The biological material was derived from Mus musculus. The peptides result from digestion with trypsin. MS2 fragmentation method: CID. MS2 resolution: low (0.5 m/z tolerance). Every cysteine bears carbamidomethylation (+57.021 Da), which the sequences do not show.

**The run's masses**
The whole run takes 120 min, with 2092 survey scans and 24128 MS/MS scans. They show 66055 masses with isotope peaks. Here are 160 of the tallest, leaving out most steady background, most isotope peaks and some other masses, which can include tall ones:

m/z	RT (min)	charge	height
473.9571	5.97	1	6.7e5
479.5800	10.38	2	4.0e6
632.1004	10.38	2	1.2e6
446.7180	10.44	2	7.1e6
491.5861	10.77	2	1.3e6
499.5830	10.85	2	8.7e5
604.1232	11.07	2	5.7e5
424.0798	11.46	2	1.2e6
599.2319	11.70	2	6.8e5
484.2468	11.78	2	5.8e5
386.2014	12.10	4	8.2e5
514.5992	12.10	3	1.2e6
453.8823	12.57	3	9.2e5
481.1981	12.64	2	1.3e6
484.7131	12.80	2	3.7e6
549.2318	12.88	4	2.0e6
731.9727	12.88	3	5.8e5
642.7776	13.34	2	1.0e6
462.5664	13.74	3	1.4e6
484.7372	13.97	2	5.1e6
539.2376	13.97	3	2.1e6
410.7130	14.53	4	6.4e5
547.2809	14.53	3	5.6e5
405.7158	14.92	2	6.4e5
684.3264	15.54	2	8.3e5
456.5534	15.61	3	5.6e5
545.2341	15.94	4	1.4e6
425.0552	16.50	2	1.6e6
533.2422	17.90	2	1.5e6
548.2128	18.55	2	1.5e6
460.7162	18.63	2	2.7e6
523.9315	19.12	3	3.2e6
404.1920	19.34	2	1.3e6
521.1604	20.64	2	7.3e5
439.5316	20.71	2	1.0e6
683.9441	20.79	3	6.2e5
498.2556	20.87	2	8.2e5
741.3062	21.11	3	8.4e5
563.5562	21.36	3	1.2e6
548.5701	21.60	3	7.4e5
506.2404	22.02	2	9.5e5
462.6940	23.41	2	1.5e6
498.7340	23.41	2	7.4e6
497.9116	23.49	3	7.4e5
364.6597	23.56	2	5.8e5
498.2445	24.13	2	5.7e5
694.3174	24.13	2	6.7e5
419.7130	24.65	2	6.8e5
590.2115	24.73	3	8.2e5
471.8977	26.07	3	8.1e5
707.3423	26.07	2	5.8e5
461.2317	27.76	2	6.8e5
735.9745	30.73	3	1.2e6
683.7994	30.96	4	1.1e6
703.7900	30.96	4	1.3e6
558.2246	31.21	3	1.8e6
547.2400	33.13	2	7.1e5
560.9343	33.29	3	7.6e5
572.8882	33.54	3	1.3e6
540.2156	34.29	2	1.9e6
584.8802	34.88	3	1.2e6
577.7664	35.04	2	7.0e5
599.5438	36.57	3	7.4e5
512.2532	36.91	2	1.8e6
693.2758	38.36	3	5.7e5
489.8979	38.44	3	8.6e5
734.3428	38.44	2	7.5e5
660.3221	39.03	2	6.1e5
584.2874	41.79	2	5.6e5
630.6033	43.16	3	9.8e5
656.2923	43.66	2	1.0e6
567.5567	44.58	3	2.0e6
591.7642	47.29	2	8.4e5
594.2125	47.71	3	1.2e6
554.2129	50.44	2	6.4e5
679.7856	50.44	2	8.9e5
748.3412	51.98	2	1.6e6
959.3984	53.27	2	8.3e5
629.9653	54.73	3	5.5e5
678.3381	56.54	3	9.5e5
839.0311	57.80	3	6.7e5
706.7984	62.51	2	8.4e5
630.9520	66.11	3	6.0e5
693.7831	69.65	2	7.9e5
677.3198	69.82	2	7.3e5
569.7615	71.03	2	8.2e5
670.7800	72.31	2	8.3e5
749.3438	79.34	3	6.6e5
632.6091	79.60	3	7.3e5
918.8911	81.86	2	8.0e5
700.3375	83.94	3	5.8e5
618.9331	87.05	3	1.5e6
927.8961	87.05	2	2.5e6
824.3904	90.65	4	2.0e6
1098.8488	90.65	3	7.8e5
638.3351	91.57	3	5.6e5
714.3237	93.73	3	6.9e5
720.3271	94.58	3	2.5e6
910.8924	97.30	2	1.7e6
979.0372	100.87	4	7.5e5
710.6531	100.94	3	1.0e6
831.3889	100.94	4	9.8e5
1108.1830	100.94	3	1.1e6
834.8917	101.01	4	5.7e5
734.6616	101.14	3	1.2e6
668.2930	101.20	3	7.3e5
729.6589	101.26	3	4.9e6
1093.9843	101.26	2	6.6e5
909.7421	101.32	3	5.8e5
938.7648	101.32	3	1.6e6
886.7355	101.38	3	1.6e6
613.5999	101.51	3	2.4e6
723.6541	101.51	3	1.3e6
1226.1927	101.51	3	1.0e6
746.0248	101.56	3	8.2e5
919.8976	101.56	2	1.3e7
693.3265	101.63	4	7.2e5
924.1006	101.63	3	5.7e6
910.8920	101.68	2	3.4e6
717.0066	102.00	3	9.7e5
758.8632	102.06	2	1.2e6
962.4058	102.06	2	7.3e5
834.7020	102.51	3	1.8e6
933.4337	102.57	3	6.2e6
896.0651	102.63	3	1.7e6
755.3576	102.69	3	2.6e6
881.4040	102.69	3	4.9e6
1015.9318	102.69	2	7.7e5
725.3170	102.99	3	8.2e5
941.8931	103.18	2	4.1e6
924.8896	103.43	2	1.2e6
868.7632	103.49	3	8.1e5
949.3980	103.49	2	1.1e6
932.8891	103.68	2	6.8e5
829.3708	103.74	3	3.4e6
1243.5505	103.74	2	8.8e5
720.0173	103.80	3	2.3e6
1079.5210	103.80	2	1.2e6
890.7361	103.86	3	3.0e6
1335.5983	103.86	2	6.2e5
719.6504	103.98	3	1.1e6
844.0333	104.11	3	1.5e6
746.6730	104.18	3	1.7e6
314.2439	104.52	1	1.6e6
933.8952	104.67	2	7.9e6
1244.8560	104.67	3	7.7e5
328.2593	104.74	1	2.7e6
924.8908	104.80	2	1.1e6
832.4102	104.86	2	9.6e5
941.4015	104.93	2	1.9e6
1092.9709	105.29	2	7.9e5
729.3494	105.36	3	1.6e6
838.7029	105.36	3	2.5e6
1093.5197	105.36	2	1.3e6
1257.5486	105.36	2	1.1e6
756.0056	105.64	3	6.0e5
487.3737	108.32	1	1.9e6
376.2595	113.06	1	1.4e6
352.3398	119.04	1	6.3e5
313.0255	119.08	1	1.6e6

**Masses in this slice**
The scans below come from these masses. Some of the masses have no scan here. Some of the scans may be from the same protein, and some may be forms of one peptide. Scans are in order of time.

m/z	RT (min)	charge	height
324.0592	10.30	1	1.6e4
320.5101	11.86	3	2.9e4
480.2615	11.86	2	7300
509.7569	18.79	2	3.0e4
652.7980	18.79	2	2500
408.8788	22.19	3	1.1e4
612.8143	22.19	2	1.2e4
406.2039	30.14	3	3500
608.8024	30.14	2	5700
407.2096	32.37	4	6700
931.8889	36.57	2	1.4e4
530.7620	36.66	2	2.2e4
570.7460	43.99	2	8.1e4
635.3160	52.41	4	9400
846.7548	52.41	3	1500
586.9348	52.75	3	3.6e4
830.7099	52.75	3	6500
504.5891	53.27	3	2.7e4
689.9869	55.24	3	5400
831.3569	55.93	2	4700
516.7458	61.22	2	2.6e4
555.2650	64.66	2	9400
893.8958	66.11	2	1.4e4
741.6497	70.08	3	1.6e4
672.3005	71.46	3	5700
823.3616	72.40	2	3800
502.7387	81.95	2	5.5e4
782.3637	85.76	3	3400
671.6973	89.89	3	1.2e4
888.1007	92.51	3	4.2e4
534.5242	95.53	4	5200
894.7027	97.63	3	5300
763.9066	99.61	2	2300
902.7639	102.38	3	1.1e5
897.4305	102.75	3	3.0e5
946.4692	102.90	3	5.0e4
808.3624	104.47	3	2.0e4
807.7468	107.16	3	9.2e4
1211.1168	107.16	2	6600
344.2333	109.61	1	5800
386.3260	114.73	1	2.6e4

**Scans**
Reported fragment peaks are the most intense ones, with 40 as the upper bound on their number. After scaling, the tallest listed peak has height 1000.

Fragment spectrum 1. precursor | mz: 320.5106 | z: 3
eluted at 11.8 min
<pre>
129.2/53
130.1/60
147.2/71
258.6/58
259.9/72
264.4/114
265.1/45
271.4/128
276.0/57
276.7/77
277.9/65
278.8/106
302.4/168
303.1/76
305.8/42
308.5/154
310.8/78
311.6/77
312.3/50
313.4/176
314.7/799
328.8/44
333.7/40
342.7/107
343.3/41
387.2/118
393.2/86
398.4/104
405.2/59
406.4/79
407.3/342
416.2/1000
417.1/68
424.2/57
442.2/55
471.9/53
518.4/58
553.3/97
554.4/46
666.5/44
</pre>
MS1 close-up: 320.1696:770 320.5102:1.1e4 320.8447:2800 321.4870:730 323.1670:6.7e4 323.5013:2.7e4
Top hit: [Formyl]-RKELEEK (good)
Protein: Myosin-6 (Myh6, Q02566) (or a close relative)
Ion assignments: 147.2: y(1), 405.2: y(3), 518.4: y(4), 259.9: y(4)++, 313.4: b(2), 442.2: b(3), 342.7: b(5)++, 407.3: b(6)++, 129.2: y(1)-H2O, 387.2: y(3)-H2O, 398.4: b(6)-H2O++, 314.7: parent-H2O+++

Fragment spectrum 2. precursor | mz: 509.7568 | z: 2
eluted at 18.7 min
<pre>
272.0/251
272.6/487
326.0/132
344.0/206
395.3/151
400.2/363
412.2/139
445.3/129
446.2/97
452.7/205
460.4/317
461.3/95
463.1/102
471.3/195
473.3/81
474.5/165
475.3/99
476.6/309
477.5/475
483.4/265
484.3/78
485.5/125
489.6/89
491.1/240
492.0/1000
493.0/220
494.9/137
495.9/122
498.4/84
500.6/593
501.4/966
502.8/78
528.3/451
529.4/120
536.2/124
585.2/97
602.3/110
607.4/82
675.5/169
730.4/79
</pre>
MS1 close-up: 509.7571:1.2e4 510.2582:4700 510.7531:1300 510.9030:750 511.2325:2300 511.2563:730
Top hit: [Formyl]-SNNFQKPR (good)
Protein: Myosin-6 (Myh6, Q02566) (or a close relative)
Ion assignments: 272.0: y(2), 400.2: y(3), 528.3: y(4), 675.5: y(5), 395.3: y(6)++, 344.0: b(3), 491.1: b(4), 326.0: b(3)-H2O, 730.4: b(6)-NH3, 500.6: parent-H2O++, 529.4: y(4) 13C

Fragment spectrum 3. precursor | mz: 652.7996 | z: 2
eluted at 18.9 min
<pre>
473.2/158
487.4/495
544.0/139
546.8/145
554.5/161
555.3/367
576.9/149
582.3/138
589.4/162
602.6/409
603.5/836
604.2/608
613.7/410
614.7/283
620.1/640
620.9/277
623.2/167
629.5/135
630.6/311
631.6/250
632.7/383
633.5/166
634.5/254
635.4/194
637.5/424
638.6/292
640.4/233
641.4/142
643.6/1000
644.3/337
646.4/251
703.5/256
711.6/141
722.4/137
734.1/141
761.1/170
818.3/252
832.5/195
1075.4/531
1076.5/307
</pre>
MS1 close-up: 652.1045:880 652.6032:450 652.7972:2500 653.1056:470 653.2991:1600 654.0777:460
Top hit: TKY[Phospho]ETDAIQR (good); or T[Phospho]KYETDAIQR (speculative)
Protein: Myosin-6 (Myh6, Q02566) (or a close relative)
Ion assignments (best match): 487.4: y(4), 832.5: y(7), 1075.4: y(8), 473.2: b(3), 818.3: b(6), 602.6: y(5) or y(9)++, 703.5: y(6) or b(5), 643.6: parent-H2O++, 1076.5: y(8) 13C

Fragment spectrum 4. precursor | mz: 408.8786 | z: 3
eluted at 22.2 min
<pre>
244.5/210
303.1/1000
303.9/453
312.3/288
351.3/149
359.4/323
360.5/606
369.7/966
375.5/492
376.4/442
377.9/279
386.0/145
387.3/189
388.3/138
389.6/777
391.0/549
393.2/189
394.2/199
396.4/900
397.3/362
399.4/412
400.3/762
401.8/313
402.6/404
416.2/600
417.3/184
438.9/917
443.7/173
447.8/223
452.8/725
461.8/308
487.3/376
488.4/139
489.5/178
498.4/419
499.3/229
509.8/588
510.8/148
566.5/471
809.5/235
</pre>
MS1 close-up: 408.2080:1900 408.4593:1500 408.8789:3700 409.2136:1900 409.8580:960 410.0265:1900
Top hit: TKYETDAIQR (firm)
Protein: Myosin-6 (Myh6, Q02566) (or a close relative)
Ion assignments: 303.1: y(2), 416.2: y(3), 487.3: y(4), 244.5: y(4)++, 498.4: y(8)++, 375.5: y(9)+++, 393.2: b(3), 312.3: b(5)++, 369.7: b(6)++, 809.5: b(7), 461.8: b(8)++, 417.3: y(3) 13C, 488.4: y(4) 13C

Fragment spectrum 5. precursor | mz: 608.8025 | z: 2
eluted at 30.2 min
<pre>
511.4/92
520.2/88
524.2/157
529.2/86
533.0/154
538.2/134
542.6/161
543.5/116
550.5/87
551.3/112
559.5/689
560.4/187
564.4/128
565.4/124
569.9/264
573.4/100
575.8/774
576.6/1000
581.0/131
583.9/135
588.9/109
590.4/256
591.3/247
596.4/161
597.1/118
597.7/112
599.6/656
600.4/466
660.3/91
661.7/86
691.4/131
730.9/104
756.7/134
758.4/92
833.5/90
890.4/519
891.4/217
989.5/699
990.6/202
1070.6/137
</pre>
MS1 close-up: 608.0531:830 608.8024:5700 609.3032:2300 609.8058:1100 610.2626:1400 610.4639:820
Top hit: VKVGNEY[Phospho]VTK (good); or VKVGNEYVT[Phospho]K (speculative)
Protein: Myosin-6 (Myh6, Q02566) (or a close relative)
Ion assignments (best match): 590.4: y(4), 833.5: y(6), 890.4: y(7), 989.5: y(8), 559.5: y(9)++, 1070.6: b(9), 573.4: y(4)-NH3, 599.6: parent-H2O++, 891.4: y(7) 13C, 990.6: y(8) 13C

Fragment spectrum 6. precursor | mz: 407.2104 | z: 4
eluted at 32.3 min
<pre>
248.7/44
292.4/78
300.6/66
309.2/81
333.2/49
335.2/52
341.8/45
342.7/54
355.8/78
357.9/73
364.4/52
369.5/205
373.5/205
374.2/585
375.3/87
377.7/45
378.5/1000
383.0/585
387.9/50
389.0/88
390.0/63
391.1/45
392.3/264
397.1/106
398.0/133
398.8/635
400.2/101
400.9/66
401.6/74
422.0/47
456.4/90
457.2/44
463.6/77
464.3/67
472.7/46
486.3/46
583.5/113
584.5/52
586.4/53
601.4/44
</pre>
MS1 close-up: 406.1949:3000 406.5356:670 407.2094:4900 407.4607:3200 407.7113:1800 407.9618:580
Top hit: KKGSS[Phospho]FQTVSALHR (tentative); or KKGS[Phospho]SFQTVSALHR (tentative)
Protein: Myosin-6 (Myh6, Q02566) (or a close relative)
Ion assignments (best match): 583.5: y(5), 392.3: y(7)++, 456.4: y(8)++, 309.2: b(6)-H3PO4++, 373.5: b(7)-H3PO4++, 383.0: parent-H3PO4++++, 584.5: y(5) 13C

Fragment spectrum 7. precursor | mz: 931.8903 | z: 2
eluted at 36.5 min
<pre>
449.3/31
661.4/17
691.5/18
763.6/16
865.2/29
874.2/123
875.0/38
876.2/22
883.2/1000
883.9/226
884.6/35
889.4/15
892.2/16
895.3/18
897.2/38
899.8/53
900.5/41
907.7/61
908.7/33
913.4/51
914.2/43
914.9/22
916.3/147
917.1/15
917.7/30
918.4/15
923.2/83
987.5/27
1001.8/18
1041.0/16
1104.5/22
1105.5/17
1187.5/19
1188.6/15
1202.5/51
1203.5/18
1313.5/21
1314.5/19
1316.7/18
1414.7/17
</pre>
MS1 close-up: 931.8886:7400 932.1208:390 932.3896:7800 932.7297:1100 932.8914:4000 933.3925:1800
Top hit: [Gln->pyro-Glu]-QKYEESQS[Phospho]ELESSQK (fair); or [Gln->pyro-Glu]-QKYEES[Phospho]QSELESSQK (speculative)
Protein: Myosin-6 (Myh6, Q02566) (or a close relative)
Ion assignments (best match): 449.3: y(4), 987.5: y(8), 1202.5: y(10), 889.4: y(8)-H3PO4, 1104.5: y(10)-H3PO4, 1313.5: y(11)-H2O, 1187.5: b(10)-H3PO4, 1316.7: b(11)-H3PO4, 883.2: parent-H3PO4++, 923.2: parent-H2O++, 1105.5: y(10)-H3PO4 13C, 1188.6: b(10)-H3PO4 13C, 1203.5: y(10) 13C

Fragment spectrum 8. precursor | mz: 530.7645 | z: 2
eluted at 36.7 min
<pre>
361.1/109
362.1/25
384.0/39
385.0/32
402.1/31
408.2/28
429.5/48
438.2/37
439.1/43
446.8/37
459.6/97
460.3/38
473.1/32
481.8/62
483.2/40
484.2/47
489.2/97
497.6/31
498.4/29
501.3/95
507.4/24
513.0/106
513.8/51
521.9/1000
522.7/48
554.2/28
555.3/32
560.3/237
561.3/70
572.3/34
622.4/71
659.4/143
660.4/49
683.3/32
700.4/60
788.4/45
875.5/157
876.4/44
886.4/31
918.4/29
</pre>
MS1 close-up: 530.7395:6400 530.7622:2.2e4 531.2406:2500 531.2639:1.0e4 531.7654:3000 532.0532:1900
Top hit: ANSEVAQWR (firm)
Protein: Myosin-6 (Myh6, Q02566) (or a close relative)
Ion assignments: 361.1: y(2), 489.2: y(3), 560.3: y(4), 659.4: y(5), 788.4: y(6), 875.5: y(7), 438.2: y(7)++, 402.1: b(4), 501.3: b(5), 572.3: b(6), 700.4: b(7), 886.4: b(8), 483.2: b(5)-H2O, 484.2: b(5)-NH3, 554.2: b(6)-H2O, 555.3: b(6)-NH3, 683.3: b(7)-NH3, 521.9: parent-H2O++, 362.1: y(2) 13C, 561.3: y(4) 13C, 660.4: y(5) 13C, 876.4: y(7) 13C

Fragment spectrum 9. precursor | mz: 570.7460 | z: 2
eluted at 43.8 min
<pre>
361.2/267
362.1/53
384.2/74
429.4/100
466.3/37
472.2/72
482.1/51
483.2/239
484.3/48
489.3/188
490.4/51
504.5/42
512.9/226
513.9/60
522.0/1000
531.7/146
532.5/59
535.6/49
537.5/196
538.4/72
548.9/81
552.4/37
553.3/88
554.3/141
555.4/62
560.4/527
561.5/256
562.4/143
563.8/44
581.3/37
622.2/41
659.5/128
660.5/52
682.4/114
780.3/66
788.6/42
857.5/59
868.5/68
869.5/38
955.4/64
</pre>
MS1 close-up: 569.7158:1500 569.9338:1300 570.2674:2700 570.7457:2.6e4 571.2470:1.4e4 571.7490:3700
Against scan 8, the neutral mass is about 79.96 Da heavier. Recurring here: that scan's y(2), y(3), y(4), y(5) and y(6). Moved by the same mass: scan 8's b(4) to 482.1, b(5) to 581.3, b(7) to 780.3, y(7) to 955.4.
Top hit: ANS[Phospho]EVAQWR (firm)
Protein: Myosin-6 (Myh6, Q02566) (or a close relative)
Ion assignments: 361.2: y(2), 489.3: y(3), 560.4: y(4), 659.5: y(5), 788.6: y(6), 955.4: y(7), 482.1: b(4), 581.3: b(5), 780.3: b(7), 472.2: y(3)-NH3, 857.5: y(7)-H3PO4, 429.4: y(7)-H3PO4++, 384.2: b(4)-H3PO4, 483.2: b(5)-H3PO4, 554.3: b(6)-H3PO4, 682.4: b(7)-H3PO4, 868.5: b(8)-H3PO4, 553.3: a(5), 522.0: parent-H3PO4++, 362.1: y(2) 13C, 484.3: b(5)-H3PO4 13C, 490.4: y(3) 13C, 555.4: b(6)-H3PO4 13C, 561.5: y(4) 13C, 660.5: y(5) 13C, 869.5: b(8)-H3PO4 13C

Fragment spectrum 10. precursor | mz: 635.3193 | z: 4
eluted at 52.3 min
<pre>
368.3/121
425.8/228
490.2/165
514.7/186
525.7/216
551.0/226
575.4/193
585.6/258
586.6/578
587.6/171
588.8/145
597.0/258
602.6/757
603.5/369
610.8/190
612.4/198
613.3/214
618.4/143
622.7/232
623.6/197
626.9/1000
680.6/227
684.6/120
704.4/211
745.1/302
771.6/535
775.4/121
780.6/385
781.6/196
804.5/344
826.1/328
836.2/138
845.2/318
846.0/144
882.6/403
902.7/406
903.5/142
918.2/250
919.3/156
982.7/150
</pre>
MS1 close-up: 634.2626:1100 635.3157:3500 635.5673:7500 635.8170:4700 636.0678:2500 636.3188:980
Top hit: KVQHELDEAEERADIAESQVNK (firm)
Protein: Myosin-6 (Myh6, Q02566) (or a close relative)
Ion assignments: 575.4: y(5), 704.4: y(6), 775.4: y(7), 680.6: y(12)++, 745.1: y(13)++, 780.6: y(14)++, 845.2: y(15)++, 902.7: y(16)++, 368.3: b(6)++, 425.8: b(7)++, 490.2: b(8)++, 525.7: b(9)++, 826.1: b(14)++, 551.0: b(14)+++, 882.6: b(15)++, 918.2: b(16)++, 982.7: b(17)++, 684.6: b(18)+++

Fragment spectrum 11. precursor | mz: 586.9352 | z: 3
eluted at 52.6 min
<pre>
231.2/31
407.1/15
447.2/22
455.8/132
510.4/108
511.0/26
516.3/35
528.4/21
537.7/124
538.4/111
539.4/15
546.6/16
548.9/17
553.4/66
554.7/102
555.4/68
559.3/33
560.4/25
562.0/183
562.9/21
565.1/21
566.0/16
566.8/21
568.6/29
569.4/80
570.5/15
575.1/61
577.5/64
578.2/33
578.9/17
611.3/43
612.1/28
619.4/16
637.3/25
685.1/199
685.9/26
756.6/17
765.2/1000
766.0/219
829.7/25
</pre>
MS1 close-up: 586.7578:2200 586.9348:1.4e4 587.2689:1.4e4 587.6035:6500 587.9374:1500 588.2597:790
Top hit: TECFVPDDKEEYVK (firm)
Protein: Myosin-6 (Myh6, Q02566)
Ion assignments: 455.8: y(7)++, 562.0: y(9)++, 685.1: y(11)++, 765.2: y(12)++, 829.7: y(13)++, 231.2: b(2), 637.3: b(5), 537.7: b(9)-H2O++, 510.4: a(4) or y(12)+++, 538.4: y(4) or b(4)

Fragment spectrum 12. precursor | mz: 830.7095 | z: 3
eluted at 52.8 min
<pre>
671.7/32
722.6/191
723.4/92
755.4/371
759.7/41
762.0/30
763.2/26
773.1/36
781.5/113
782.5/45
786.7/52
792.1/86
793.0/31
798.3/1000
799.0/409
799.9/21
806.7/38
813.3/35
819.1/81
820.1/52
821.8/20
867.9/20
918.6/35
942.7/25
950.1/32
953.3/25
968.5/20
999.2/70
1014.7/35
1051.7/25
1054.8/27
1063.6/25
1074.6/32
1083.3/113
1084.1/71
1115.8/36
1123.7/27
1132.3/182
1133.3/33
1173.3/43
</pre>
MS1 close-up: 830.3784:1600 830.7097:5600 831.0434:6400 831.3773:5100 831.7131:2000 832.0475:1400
Top hit: VQHELDEAEERADIAES[Phospho]QVNK (firm)
Protein: Myosin-6 (Myh6, Q02566) (or a close relative)
Ion assignments: 968.5: y(8), 999.2: y(17)++, 1063.6: y(18)++, 1132.3: y(19)++, 755.4: y(19)+++, 1051.7: b(9), 762.0: b(13)++, 918.6: b(16)++, 950.1: y(17)-H3PO4++, 1014.7: y(18)-H3PO4++, 722.6: b(6) or y(19)-H3PO4+++, 792.1: y(20)-H2O+++ or y(20)-NH3+++, 1083.3: y(19)-H3PO4++ or y(9), 798.3: parent-H3PO4+++

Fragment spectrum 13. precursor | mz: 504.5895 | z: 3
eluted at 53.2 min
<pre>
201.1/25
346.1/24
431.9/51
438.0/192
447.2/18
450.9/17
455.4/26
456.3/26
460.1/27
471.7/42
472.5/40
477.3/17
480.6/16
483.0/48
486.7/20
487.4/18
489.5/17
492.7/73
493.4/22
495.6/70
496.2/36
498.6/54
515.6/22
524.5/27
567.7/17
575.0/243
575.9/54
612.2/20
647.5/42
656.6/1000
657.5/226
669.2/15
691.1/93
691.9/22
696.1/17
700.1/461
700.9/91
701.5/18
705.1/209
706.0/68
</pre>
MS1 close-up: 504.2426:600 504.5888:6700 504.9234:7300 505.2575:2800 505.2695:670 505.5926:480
Top hit: LSYTQQMEDLKR (good)
Protein: Myosin-6 (Myh6, Q02566)
Ion assignments: 524.5: y(8)++, 575.0: y(9)++, 656.6: y(10)++, 438.0: y(10)+++, 700.1: y(11)++, 201.1: b(2), 691.1: y(11)-H2O++, 346.1: b(3)-H2O

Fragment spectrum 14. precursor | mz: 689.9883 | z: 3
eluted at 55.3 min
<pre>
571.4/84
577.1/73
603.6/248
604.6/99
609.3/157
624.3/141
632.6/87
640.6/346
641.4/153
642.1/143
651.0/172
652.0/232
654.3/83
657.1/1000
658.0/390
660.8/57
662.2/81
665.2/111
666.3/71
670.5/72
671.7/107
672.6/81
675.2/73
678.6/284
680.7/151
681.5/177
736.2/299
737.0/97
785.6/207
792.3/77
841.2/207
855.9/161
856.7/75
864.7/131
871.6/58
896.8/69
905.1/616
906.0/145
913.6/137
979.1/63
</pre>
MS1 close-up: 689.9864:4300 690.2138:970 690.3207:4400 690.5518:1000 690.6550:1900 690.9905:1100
Top hit: LEQQVDDLEGS[Phospho]LEQEKK (good)
Protein: Myosin-6 (Myh6, Q02566) (or a close relative)
Ion assignments: 678.6: y(11)++, 736.2: y(12)++, 785.6: y(13)++, 913.6: y(15)++, 864.7: y(15)-H3PO4++, 657.1: parent-H3PO4+++

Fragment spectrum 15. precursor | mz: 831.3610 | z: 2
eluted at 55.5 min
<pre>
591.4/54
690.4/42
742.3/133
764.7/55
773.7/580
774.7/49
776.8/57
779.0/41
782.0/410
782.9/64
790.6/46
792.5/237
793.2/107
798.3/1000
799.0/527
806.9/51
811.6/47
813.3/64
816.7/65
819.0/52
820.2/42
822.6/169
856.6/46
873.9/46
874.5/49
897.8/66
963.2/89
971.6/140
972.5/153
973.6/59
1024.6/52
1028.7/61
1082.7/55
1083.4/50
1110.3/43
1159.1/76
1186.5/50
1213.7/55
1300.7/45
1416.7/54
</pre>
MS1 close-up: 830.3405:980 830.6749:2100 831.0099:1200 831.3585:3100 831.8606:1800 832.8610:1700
Top hit: M[Oxidation]VDSLQTS[Phospho]LDAETR (fair); or M[Oxidation]VDSLQT[Phospho]SLDAETR (speculative)
Protein: Myosin-6 (Myh6, Q02566) (or a close relative)
Ion assignments (best match): 591.4: y(5), 972.5: y(8), 1213.7: y(10), 1300.7: y(11), 690.4: b(6), 1186.5: b(10), 874.5: y(8)-H3PO4, 1416.7: y(13)-H3PO4, 773.7: y(7)-H3PO4 or b(7)-H2O, 782.0: parent-H3PO4++, 822.6: parent-H2O++

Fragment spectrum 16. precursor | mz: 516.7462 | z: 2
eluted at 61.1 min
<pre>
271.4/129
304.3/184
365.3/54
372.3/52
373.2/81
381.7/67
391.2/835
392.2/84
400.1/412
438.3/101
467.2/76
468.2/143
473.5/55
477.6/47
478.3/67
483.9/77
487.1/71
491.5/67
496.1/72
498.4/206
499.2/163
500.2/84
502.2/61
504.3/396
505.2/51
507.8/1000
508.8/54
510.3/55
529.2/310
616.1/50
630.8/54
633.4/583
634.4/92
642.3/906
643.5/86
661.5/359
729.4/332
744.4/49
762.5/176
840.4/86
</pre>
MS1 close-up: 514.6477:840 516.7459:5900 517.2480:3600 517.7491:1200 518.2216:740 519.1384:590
Top hit: [Formyl]-ELEEISER (fair); or [Formyl]-ELEELSER (speculative)
Protein: Myosin-6 (Myh6, Q02566) (or a close relative)
Ion assignments (best match): 304.3: y(2), 391.2: y(3), 504.3: y(4), 633.4: y(5), 762.5: y(6), 381.7: y(6)++, 438.3: y(7)++, 271.4: b(2), 400.1: b(3), 529.2: b(4), 642.3: b(5), 729.4: b(6), 373.2: y(3)-H2O, 744.4: y(6)-H2O, 840.4: b(7)-H2O, 372.3: a(3), 507.8: parent-H2O++, 392.2: y(3) 13C, 505.2: y(4) 13C, 634.4: y(5) 13C, 643.5: b(5) 13C

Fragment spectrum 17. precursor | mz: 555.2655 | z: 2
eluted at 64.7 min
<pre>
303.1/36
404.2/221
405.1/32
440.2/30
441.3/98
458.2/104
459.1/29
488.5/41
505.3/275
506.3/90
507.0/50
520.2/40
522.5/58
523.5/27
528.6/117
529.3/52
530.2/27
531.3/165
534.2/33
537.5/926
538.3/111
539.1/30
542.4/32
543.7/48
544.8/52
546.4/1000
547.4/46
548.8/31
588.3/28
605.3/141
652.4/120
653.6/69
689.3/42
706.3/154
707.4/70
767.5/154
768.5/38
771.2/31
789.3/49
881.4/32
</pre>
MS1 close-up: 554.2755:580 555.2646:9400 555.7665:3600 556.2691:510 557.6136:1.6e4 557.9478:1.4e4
Top hit: [Formyl]-SLNDFTTQR (good)
Protein: Myosin-6 (Myh6, Q02566)
Ion assignments: 404.2: y(3), 505.3: y(4), 652.4: y(5), 767.5: y(6), 881.4: y(7), 458.2: b(4), 605.3: b(5), 706.3: b(6), 440.2: b(4)-H2O, 588.3: b(5)-NH3, 689.3: b(6)-NH3, 789.3: b(7)-H2O, 441.3: y(7)++ or b(4)-NH3, 546.4: parent-H2O++, 405.1: y(3) 13C, 459.1: b(4) 13C, 506.3: y(4) 13C, 707.4: b(6) 13C, 768.5: y(6) 13C

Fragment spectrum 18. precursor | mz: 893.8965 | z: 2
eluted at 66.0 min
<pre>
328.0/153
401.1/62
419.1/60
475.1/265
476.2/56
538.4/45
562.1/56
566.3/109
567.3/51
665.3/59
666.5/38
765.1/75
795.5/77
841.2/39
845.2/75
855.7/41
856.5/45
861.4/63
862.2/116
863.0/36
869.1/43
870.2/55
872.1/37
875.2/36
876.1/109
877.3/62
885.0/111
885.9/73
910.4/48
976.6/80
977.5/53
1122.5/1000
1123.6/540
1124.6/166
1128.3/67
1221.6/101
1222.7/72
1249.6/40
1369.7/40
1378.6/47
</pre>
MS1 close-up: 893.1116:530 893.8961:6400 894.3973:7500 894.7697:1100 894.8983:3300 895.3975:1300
Top hit: [Formyl]-TECFVPDDKEEYVK (good)
Protein: Myosin-6 (Myh6, Q02566)
Ion assignments: 538.4: y(4), 795.5: y(6), 910.4: y(7), 1122.5: y(9), 1221.6: y(10), 765.1: y(12)++, 419.1: b(3), 566.3: b(4), 665.3: b(5), 1249.6: b(10), 1378.6: b(11), 401.1: b(3)-H2O, 885.0: parent-H2O++, 567.3: b(4) 13C, 1123.6: y(9) 13C, 1222.7: y(10) 13C

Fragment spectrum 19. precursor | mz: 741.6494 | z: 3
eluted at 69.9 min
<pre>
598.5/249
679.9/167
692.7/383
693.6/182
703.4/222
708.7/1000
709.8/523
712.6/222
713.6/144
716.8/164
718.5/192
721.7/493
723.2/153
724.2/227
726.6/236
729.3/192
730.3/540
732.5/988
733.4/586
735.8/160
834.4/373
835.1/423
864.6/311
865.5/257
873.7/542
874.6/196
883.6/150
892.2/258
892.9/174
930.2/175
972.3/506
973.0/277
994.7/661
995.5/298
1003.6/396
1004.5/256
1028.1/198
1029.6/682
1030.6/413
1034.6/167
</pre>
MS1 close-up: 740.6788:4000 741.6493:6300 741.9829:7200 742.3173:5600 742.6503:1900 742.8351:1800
Top hit: [Formyl]-HDCDLLREQYEEEMEAK (good)
Protein: Myosin-6 (Myh6, Q02566)
Ion assignments: 721.7: y(11)++, 834.4: y(13)++, 892.2: y(14)++, 972.3: y(15)++, 1029.6: y(16)++, 598.5: b(9)++, 679.9: b(10)++, 873.7: b(13)++, 1003.6: b(15)++

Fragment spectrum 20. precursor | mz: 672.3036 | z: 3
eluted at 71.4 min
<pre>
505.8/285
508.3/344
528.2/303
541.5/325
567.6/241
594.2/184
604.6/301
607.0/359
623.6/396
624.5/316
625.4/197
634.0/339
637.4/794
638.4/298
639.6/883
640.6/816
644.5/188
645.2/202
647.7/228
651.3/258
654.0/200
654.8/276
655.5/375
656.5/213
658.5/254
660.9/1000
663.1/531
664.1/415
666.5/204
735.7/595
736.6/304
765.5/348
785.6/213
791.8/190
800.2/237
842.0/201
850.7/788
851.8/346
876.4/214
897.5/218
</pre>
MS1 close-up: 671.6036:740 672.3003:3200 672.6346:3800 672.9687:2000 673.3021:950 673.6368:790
Top hit: [Formyl]-SAETEKEMANMKEEFGR (fair)
Protein: Myosin-6 (Myh6, Q02566), if the peptide is right
Ion assignments: 508.3: y(4), 637.4: y(5), 765.5: y(6), 505.8: y(8)++, 541.5: y(9)++, 607.0: y(10)++, 735.7: y(12)++, 800.2: y(13)++, 850.7: y(14)++, 567.6: y(14)+++, 666.5: parent-H2O+++, 638.4: y(5) 13C

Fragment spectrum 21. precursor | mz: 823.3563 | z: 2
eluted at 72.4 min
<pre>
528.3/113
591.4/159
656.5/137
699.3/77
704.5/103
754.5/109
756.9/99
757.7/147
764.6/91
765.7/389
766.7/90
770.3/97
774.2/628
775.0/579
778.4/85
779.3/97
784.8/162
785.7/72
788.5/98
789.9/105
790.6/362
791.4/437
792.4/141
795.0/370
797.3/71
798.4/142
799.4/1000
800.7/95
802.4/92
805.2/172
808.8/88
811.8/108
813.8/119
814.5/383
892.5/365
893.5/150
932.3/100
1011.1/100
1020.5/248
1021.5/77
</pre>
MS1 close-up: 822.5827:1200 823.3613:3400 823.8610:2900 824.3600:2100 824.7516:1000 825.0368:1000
Top hit: MVDS[Phospho]LQTSLDAETR (good)
Protein: Myosin-6 (Myh6, Q02566) (or a close relative)
Ion assignments: 591.4: y(5), 704.5: y(6), 791.4: y(7), 892.5: y(8), 1020.5: y(9), 754.5: b(6), 699.3: y(12)-H2O++, 528.3: b(5)-H3PO4, 656.5: b(6)-H3PO4, 774.2: parent-H3PO4++, 814.5: parent-H2O++, 792.4: y(7) 13C, 893.5: y(8) 13C, 1021.5: y(9) 13C

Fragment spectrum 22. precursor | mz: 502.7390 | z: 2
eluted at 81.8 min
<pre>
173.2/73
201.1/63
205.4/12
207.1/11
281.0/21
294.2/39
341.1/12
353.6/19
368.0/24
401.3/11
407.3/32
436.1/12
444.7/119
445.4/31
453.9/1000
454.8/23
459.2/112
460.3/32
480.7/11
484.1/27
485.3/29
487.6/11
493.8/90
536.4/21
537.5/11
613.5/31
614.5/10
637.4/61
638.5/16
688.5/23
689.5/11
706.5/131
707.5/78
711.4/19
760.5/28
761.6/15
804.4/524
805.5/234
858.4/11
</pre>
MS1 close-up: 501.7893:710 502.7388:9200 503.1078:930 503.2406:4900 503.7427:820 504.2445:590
Top hit: SLS[Phospho]TELFK (tentative); or SLS[Phospho]TEIFK (tentative)
Protein: Myosin-6 (Myh6, Q02566) (or a close relative)
Ion assignments (best match): 294.2: y(2), 407.3: y(3), 536.4: y(4), 637.4: y(5), 804.4: y(6), 459.2: y(7)++, 201.1: b(2), 711.4: b(6), 858.4: b(7), 706.5: y(6)-H3PO4, 613.5: b(6)-H3PO4, 760.5: b(7)-H3PO4, 173.2: a(2), 453.9: parent-H3PO4++, 493.8: parent-H2O++, 614.5: b(6)-H3PO4 13C, 638.5: y(5) 13C, 707.5: y(6)-H3PO4 13C, 761.6: b(7)-H3PO4 13C, 805.5: y(6) 13C

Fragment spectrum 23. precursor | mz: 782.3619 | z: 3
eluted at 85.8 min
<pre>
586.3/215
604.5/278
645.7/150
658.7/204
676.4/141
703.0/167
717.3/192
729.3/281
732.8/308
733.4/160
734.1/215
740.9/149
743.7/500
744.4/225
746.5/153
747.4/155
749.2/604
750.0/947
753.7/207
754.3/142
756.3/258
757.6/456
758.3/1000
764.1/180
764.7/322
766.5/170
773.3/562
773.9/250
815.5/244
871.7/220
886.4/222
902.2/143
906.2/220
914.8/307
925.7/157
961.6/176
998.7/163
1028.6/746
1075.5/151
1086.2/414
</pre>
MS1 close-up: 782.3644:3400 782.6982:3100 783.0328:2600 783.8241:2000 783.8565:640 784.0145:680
Top hit: RGTGGVDTAAVADVY[Phospho]DISNIDR (good); or RGTGGVDTAAVADVYDIS[Phospho]NIDR (speculative)
Protein: Creatine kinase S-type, mitochondrial (Ckmt2, Q6P8J7)
Ion assignments (best match): 604.5: y(5), 717.3: y(6), 1075.5: y(8), 886.4: b(10), 757.6: b(15)++, 871.7: b(17)++, 914.8: b(18)++, 1028.6: b(20)++, 1086.2: b(21)++, 906.2: b(18)-H2O++, 586.3: b(13)++ or y(5)-H2O

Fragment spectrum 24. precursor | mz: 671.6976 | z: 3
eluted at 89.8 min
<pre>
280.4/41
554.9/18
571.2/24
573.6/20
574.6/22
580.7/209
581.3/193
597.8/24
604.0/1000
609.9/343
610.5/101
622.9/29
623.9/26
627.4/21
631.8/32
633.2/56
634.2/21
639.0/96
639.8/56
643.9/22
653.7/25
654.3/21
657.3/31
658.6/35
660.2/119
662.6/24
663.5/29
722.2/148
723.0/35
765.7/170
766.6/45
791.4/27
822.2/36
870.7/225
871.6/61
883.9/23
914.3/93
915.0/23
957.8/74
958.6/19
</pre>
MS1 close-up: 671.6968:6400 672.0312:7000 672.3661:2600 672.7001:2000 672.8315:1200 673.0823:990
Top hit: VSSPLSPLSPGIKS[Phospho]PTIPR (tentative); or VSSPLSPLSPGIKSPT[Phospho]IPR (speculative); or VSSPLSPLS[Phospho]PGIKSPTIPR (speculative)
Protein: CTTNBP2 N-terminal-like protein (Cttnbp2nl, Q99LJ0), if the peptide is right
Ion assignments (best match): 573.6: y(10)++, 722.2: y(13)++, 765.7: y(14)++, 870.7: y(16)++, 580.7: y(16)+++, 914.3: y(17)++, 609.9: y(17)+++, 571.2: b(6)

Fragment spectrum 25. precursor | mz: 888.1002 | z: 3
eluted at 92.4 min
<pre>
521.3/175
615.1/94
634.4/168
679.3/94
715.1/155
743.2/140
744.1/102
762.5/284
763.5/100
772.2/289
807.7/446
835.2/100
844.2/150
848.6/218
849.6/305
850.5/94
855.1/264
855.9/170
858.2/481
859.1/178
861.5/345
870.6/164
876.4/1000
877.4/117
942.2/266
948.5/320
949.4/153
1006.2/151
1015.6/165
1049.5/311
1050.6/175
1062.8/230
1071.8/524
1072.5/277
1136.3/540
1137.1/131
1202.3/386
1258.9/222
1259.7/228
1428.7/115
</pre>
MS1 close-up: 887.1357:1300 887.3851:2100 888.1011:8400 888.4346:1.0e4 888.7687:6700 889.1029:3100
Top hit: ELEEISERLEEAGGATSVQIEMNK (firm)
Protein: Myosin-6 (Myh6, Q02566) (or a close relative)
Ion assignments: 521.3: y(4), 634.4: y(5), 762.5: y(6), 861.5: y(7), 948.5: y(8), 1049.5: y(9), 615.1: b(10)++, 679.3: b(11)++, 1428.7: b(12), 715.1: b(12)++, 772.2: b(14)++, 858.2: b(16)++, 1071.8: b(20)++, 1136.3: b(21)++, 1258.9: b(23)++, 942.2: b(18)-H2O++, 1006.2: b(19)-H2O++, 1062.8: b(20)-H2O++, 807.7: b(15)++ or y(22)+++, 763.5: y(6) 13C, 949.4: y(8) 13C, 1050.6: y(9) 13C

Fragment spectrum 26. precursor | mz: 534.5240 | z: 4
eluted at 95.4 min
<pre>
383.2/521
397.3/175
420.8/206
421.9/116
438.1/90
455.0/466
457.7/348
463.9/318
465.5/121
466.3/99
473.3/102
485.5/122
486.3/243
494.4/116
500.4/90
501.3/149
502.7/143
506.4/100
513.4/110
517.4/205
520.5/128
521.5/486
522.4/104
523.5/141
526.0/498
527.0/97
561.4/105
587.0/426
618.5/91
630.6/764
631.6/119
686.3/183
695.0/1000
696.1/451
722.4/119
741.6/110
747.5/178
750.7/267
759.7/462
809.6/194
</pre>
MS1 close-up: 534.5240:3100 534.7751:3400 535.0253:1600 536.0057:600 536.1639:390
Top hit: [Formyl]-LKNAYEESLEHLETFKR (fair)
Protein: Myosin-6 (Myh6, Q02566) (or a close relative), if the peptide is right
Ion assignments: 587.0: y(9)++, 630.6: y(10)++, 695.0: y(11)++, 463.9: y(11)+++, 759.7: y(12)++, 747.5: b(6)

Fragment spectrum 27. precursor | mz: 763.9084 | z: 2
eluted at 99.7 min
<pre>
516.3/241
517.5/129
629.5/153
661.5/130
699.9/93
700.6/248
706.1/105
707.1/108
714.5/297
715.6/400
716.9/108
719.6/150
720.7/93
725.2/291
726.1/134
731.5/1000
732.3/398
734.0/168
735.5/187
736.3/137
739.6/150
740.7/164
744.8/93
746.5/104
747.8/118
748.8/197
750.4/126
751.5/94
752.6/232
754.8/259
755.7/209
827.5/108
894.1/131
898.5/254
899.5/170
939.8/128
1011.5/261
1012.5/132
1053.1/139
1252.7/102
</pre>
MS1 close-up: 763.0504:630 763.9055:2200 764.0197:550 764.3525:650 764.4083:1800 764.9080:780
Top hit: [Formyl]-IEDEQALALQLQK (fair)
Protein: Myosin-6 (Myh6, Q02566), if the peptide is right
Ion assignments: 516.3: y(4), 629.5: y(5), 700.6: y(6), 714.5: b(6), 827.5: b(7), 898.5: b(8), 1011.5: b(9), 1252.7: b(11), 754.8: parent-H2O++, 899.5: b(8) 13C

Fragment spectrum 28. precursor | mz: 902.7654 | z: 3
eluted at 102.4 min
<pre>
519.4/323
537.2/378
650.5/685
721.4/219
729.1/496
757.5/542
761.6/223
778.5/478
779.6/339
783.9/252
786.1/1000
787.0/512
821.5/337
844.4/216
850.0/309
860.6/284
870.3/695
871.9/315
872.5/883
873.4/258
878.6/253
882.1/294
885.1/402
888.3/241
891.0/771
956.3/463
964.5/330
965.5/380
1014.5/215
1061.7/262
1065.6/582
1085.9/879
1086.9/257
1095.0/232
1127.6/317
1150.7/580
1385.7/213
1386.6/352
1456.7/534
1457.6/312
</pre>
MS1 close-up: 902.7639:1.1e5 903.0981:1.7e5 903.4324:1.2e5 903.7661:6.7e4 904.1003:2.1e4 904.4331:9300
Top hit: [Formyl]-ELEEISERLEEAGGATSVQIEM[Oxidation]NK (tentative)
Protein: Myosin-6 (Myh6, Q02566) (or a close relative), if the peptide is right
Ion assignments: 537.2: y(4), 650.5: y(5), 778.5: y(6), 964.5: y(8), 1065.6: y(9), 1014.5: b(8), 1127.6: b(9), 1385.7: b(11), 1456.7: b(12), 729.1: b(12)++, 757.5: b(13)++, 786.1: b(14)++, 821.5: b(15)++, 871.9: b(16)++, 1085.9: b(20)++, 1457.6: b(12) 13C

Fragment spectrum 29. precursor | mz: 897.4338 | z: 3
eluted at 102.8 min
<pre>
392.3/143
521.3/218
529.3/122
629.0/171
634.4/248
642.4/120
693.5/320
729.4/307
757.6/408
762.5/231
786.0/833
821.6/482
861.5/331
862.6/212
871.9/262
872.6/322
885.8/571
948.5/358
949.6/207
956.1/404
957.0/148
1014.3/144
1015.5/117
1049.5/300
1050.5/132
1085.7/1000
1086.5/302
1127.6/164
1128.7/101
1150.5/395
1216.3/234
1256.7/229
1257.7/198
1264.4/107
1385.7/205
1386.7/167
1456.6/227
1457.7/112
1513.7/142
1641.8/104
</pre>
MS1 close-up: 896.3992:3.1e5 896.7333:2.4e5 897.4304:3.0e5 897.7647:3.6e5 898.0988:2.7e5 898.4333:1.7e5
Relative to scan 25, this peptide measures about 28.00 Da heavier. Shared peaks include that scan's y(4), y(5), y(6), y(7), y(8) and y(9). Moved by the same mass, divided by the ion's charge: scan 25's b(10)++ to 629.0, b(11)++ to 693.5, b(12) to 1456.6, b(14)++ to 786.0, b(16)++ to 871.9.
Top hit: [Formyl]-ELEEISERLEEAGGATSVQIEMNK (fair)
Protein: Myosin-6 (Myh6, Q02566) (or a close relative), if the peptide is right
Ion assignments: 392.3: y(3), 521.3: y(4), 634.4: y(5), 762.5: y(6), 861.5: y(7), 948.5: y(8), 1049.5: y(9), 529.3: b(4), 642.4: b(5), 729.4: b(6), 1127.6: b(9), 1256.7: b(10), 629.0: b(10)++, 1385.7: b(11), 693.5: b(11)++, 1456.6: b(12), 1513.7: b(13), 757.6: b(13)++, 786.0: b(14)++, 1641.8: b(15), 821.6: b(15)++, 871.9: b(16)++, 1085.7: b(20)++, 1150.5: b(21)++, 956.1: b(18)-H2O++, 862.6: y(7) 13C, 949.6: y(8) 13C, 1050.5: y(9) 13C, 1128.7: b(9) 13C, 1257.7: b(10) 13C, 1386.7: b(11) 13C, 1457.7: b(12) 13C

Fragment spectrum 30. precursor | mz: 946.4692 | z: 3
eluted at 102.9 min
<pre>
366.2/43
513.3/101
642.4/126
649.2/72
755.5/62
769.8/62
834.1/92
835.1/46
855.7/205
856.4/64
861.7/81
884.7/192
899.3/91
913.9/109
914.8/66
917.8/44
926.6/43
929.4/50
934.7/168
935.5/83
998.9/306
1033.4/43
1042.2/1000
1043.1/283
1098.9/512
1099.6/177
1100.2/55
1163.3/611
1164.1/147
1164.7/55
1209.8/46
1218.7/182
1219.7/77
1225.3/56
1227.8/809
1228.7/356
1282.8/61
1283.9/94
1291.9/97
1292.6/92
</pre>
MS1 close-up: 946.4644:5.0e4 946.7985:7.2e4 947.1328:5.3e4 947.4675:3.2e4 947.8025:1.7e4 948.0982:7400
Top hit: [Formyl]-NLQEEISDLTEQLGEGGKNVHELEK (good)
Protein: Myosin-6 (Myh6, Q02566)
Ion assignments: 649.2: y(12)++, 834.1: y(15)++, 884.7: y(16)++, 998.9: y(18)++, 1042.2: y(19)++, 1098.9: y(20)++, 1163.3: y(21)++, 1227.8: y(22)++, 1291.9: y(23)++, 861.7: y(23)+++, 899.3: y(24)+++, 513.3: b(4), 642.4: b(5), 755.5: b(6), 1225.3: b(22)++, 1218.7: y(22)-H2O++, 366.2: b(3)-H2O, 929.4: a(8)

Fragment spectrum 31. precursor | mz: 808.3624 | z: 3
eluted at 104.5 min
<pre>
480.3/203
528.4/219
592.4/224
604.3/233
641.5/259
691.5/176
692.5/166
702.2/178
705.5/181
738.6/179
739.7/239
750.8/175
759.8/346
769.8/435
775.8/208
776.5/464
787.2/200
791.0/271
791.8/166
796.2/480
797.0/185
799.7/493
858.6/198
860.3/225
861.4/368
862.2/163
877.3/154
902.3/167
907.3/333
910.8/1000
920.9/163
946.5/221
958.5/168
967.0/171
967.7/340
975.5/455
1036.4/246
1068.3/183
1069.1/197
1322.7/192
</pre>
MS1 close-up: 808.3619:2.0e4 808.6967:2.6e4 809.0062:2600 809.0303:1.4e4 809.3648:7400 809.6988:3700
Top hit: [Formyl]-MESDLTQLQTEVEEAVQECR (tentative)
Protein: Myosin-6 (Myh6, Q02566), if the peptide is right
Ion assignments: 592.4: y(4), 691.5: y(5), 739.7: y(12)++, 796.2: y(13)++, 860.3: y(14)++, 910.8: y(15)++, 967.0: y(16)++, 1068.3: y(18)++, 604.3: b(5), 705.5: b(6), 946.5: b(8)

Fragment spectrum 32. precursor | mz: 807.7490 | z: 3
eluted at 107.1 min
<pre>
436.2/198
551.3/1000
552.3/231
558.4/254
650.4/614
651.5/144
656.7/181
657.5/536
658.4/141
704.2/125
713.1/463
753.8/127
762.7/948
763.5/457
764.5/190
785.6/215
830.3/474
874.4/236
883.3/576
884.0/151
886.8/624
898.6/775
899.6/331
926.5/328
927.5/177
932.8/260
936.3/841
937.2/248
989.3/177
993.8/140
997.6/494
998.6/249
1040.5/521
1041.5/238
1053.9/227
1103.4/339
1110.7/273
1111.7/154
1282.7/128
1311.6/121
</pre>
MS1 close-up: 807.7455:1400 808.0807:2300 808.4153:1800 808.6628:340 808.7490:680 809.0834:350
Top hit: SEVELVQIVIDGVNYLVDCEK (firm)
Protein: Creatine kinase S-type, mitochondrial (Ckmt2, Q6P8J7)
Ion assignments: 436.2: y(3), 551.3: y(4), 650.4: y(5), 926.5: y(7), 1040.5: y(8), 1311.6: y(11), 656.7: y(11)++, 713.1: y(12)++, 762.7: y(13)++, 883.3: y(15)++, 932.8: y(16)++, 989.3: y(17)++, 1053.9: y(18)++, 1103.4: y(19)++, 558.4: b(5), 657.5: b(6), 785.6: b(7), 898.6: b(8), 997.6: b(9), 1110.7: b(10), 1282.7: b(12), 830.3: b(15)++, 886.8: b(16)++, 936.3: b(17)++, 993.8: b(18)++, 552.3: y(4) 13C, 651.5: y(5) 13C, 658.4: b(6) 13C, 899.6: b(8) 13C, 927.5: y(7) 13C, 998.6: b(9) 13C, 1041.5: y(8) 13C, 1111.7: b(10) 13C

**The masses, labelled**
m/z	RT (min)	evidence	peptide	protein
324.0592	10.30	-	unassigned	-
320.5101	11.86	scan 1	[Formyl]-RKELEEK	Myh6 (or a close relative)
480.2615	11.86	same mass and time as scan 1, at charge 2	[Formyl]-RKELEEK	Myh6 (or a close relative)
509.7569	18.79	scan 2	[Formyl]-SNNFQKPR	Myh6 (or a close relative)
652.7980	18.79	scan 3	TKY[Phospho]ETDAIQR (site uncertain)	Myh6 (or a close relative)
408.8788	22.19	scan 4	TKYETDAIQR	Myh6 (or a close relative)
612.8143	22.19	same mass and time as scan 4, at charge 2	TKYETDAIQR	Myh6 (or a close relative)
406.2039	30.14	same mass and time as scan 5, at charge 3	VKVGNEY[Phospho]VTK (site uncertain)	Myh6 (or a close relative)
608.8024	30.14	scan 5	VKVGNEY[Phospho]VTK (site uncertain)	Myh6 (or a close relative)
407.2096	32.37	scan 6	KKGSS[Phospho]FQTVSALHR (site uncertain)	Myh6 (or a close relative)
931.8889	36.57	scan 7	[Gln->pyro-Glu]-QKYEESQS[Phospho]ELESSQK (site uncertain)	Myh6 (or a close relative)
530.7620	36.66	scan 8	ANSEVAQWR	Myh6 (or a close relative)
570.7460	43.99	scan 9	ANS[Phospho]EVAQWR	Myh6 (or a close relative)
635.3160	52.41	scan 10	KVQHELDEAEERADIAESQVNK	Myh6 (or a close relative)
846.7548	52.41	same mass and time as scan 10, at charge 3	KVQHELDEAEERADIAESQVNK	Myh6 (or a close relative)
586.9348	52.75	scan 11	TECFVPDDKEEYVK	Myh6
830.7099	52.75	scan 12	VQHELDEAEERADIAES[Phospho]QVNK	Myh6 (or a close relative)
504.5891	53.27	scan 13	LSYTQQMEDLKR	Myh6
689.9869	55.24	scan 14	LEQQVDDLEGS[Phospho]LEQEKK	Myh6 (or a close relative)
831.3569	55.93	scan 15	M[Oxidation]VDSLQTS[Phospho]LDAETR (site uncertain)	Myh6 (or a close relative)
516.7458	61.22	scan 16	[Formyl]-ELEEISER (I or L uncertain)	Myh6 (or a close relative)
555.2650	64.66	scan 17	[Formyl]-SLNDFTTQR	Myh6
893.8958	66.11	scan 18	[Formyl]-TECFVPDDKEEYVK	Myh6
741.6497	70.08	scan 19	[Formyl]-HDCDLLREQYEEEMEAK	Myh6
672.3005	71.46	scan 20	[Formyl]-SAETEKEMANMKEEFGR (uncertain)	Myh6, if the peptide is right
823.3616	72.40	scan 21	MVDS[Phospho]LQTSLDAETR	Myh6 (or a close relative)
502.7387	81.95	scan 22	SLS[Phospho]TELFK (I or L uncertain)	Myh6 (or a close relative)
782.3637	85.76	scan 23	RGTGGVDTAAVADVY[Phospho]DISNIDR (site uncertain)	Ckmt2
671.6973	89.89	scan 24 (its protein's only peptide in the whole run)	VSSPLSPLSPGIKS[Phospho]PTIPR (uncertain)	Cttnbp2nl, if the peptide is right (rests on one peptide)
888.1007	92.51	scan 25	ELEEISERLEEAGGATSVQIEMNK	Myh6 (or a close relative)
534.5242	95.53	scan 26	[Formyl]-LKNAYEESLEHLETFKR (uncertain)	Myh6 (or a close relative), if the peptide is right
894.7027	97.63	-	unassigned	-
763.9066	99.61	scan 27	[Formyl]-IEDEQALALQLQK (uncertain)	Myh6, if the peptide is right
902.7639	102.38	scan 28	[Formyl]-ELEEISERLEEAGGATSVQIEM[Oxidation]NK (only a guess)	Myh6 (or a close relative), if the peptide is right
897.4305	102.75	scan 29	[Formyl]-ELEEISERLEEAGGATSVQIEMNK (uncertain)	Myh6 (or a close relative), if the peptide is right
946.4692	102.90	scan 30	[Formyl]-NLQEEISDLTEQLGEGGKNVHELEK	Myh6
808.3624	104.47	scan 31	[Formyl]-MESDLTQLQTEVEEAVQECR (only a guess)	Myh6, if the peptide is right
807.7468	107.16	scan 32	SEVELVQIVIDGVNYLVDCEK	Ckmt2
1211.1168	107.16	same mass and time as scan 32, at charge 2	SEVELVQIVIDGVNYLVDCEK	Ckmt2
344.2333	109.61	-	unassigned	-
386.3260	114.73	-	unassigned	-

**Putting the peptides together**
- Scans 1, 2, 3, 4, 5, 6, 7, 8, 9, 10, 11, 12, 13, 14, 15, 16, 17, 18, 19, 21, 22, 25 and 30: 19 peptides of Myosin-6 (Myh6, Q02566). These scans cover residues 35-48, 405-414, 561-568, 641-654, 872-878, 1029-1045, 1144-1167, 1271-1279, 1308-1319, 1340-1356, 1366-1384, 1460-1474, 1478-1485, 1506-1530, 1595-1608 and 1900-1921 of its 1938 residues. 14 of the peptides could also come from a close relative. Scans 20, 26, 27, 28, 29 and 31 may belong here too.
- Scans 23 and 32: 2 peptides of Creatine kinase S-type, mitochondrial (Ckmt2, Q6P8J7). These scans cover residues 354-375 and 379-399 of its 419 residues.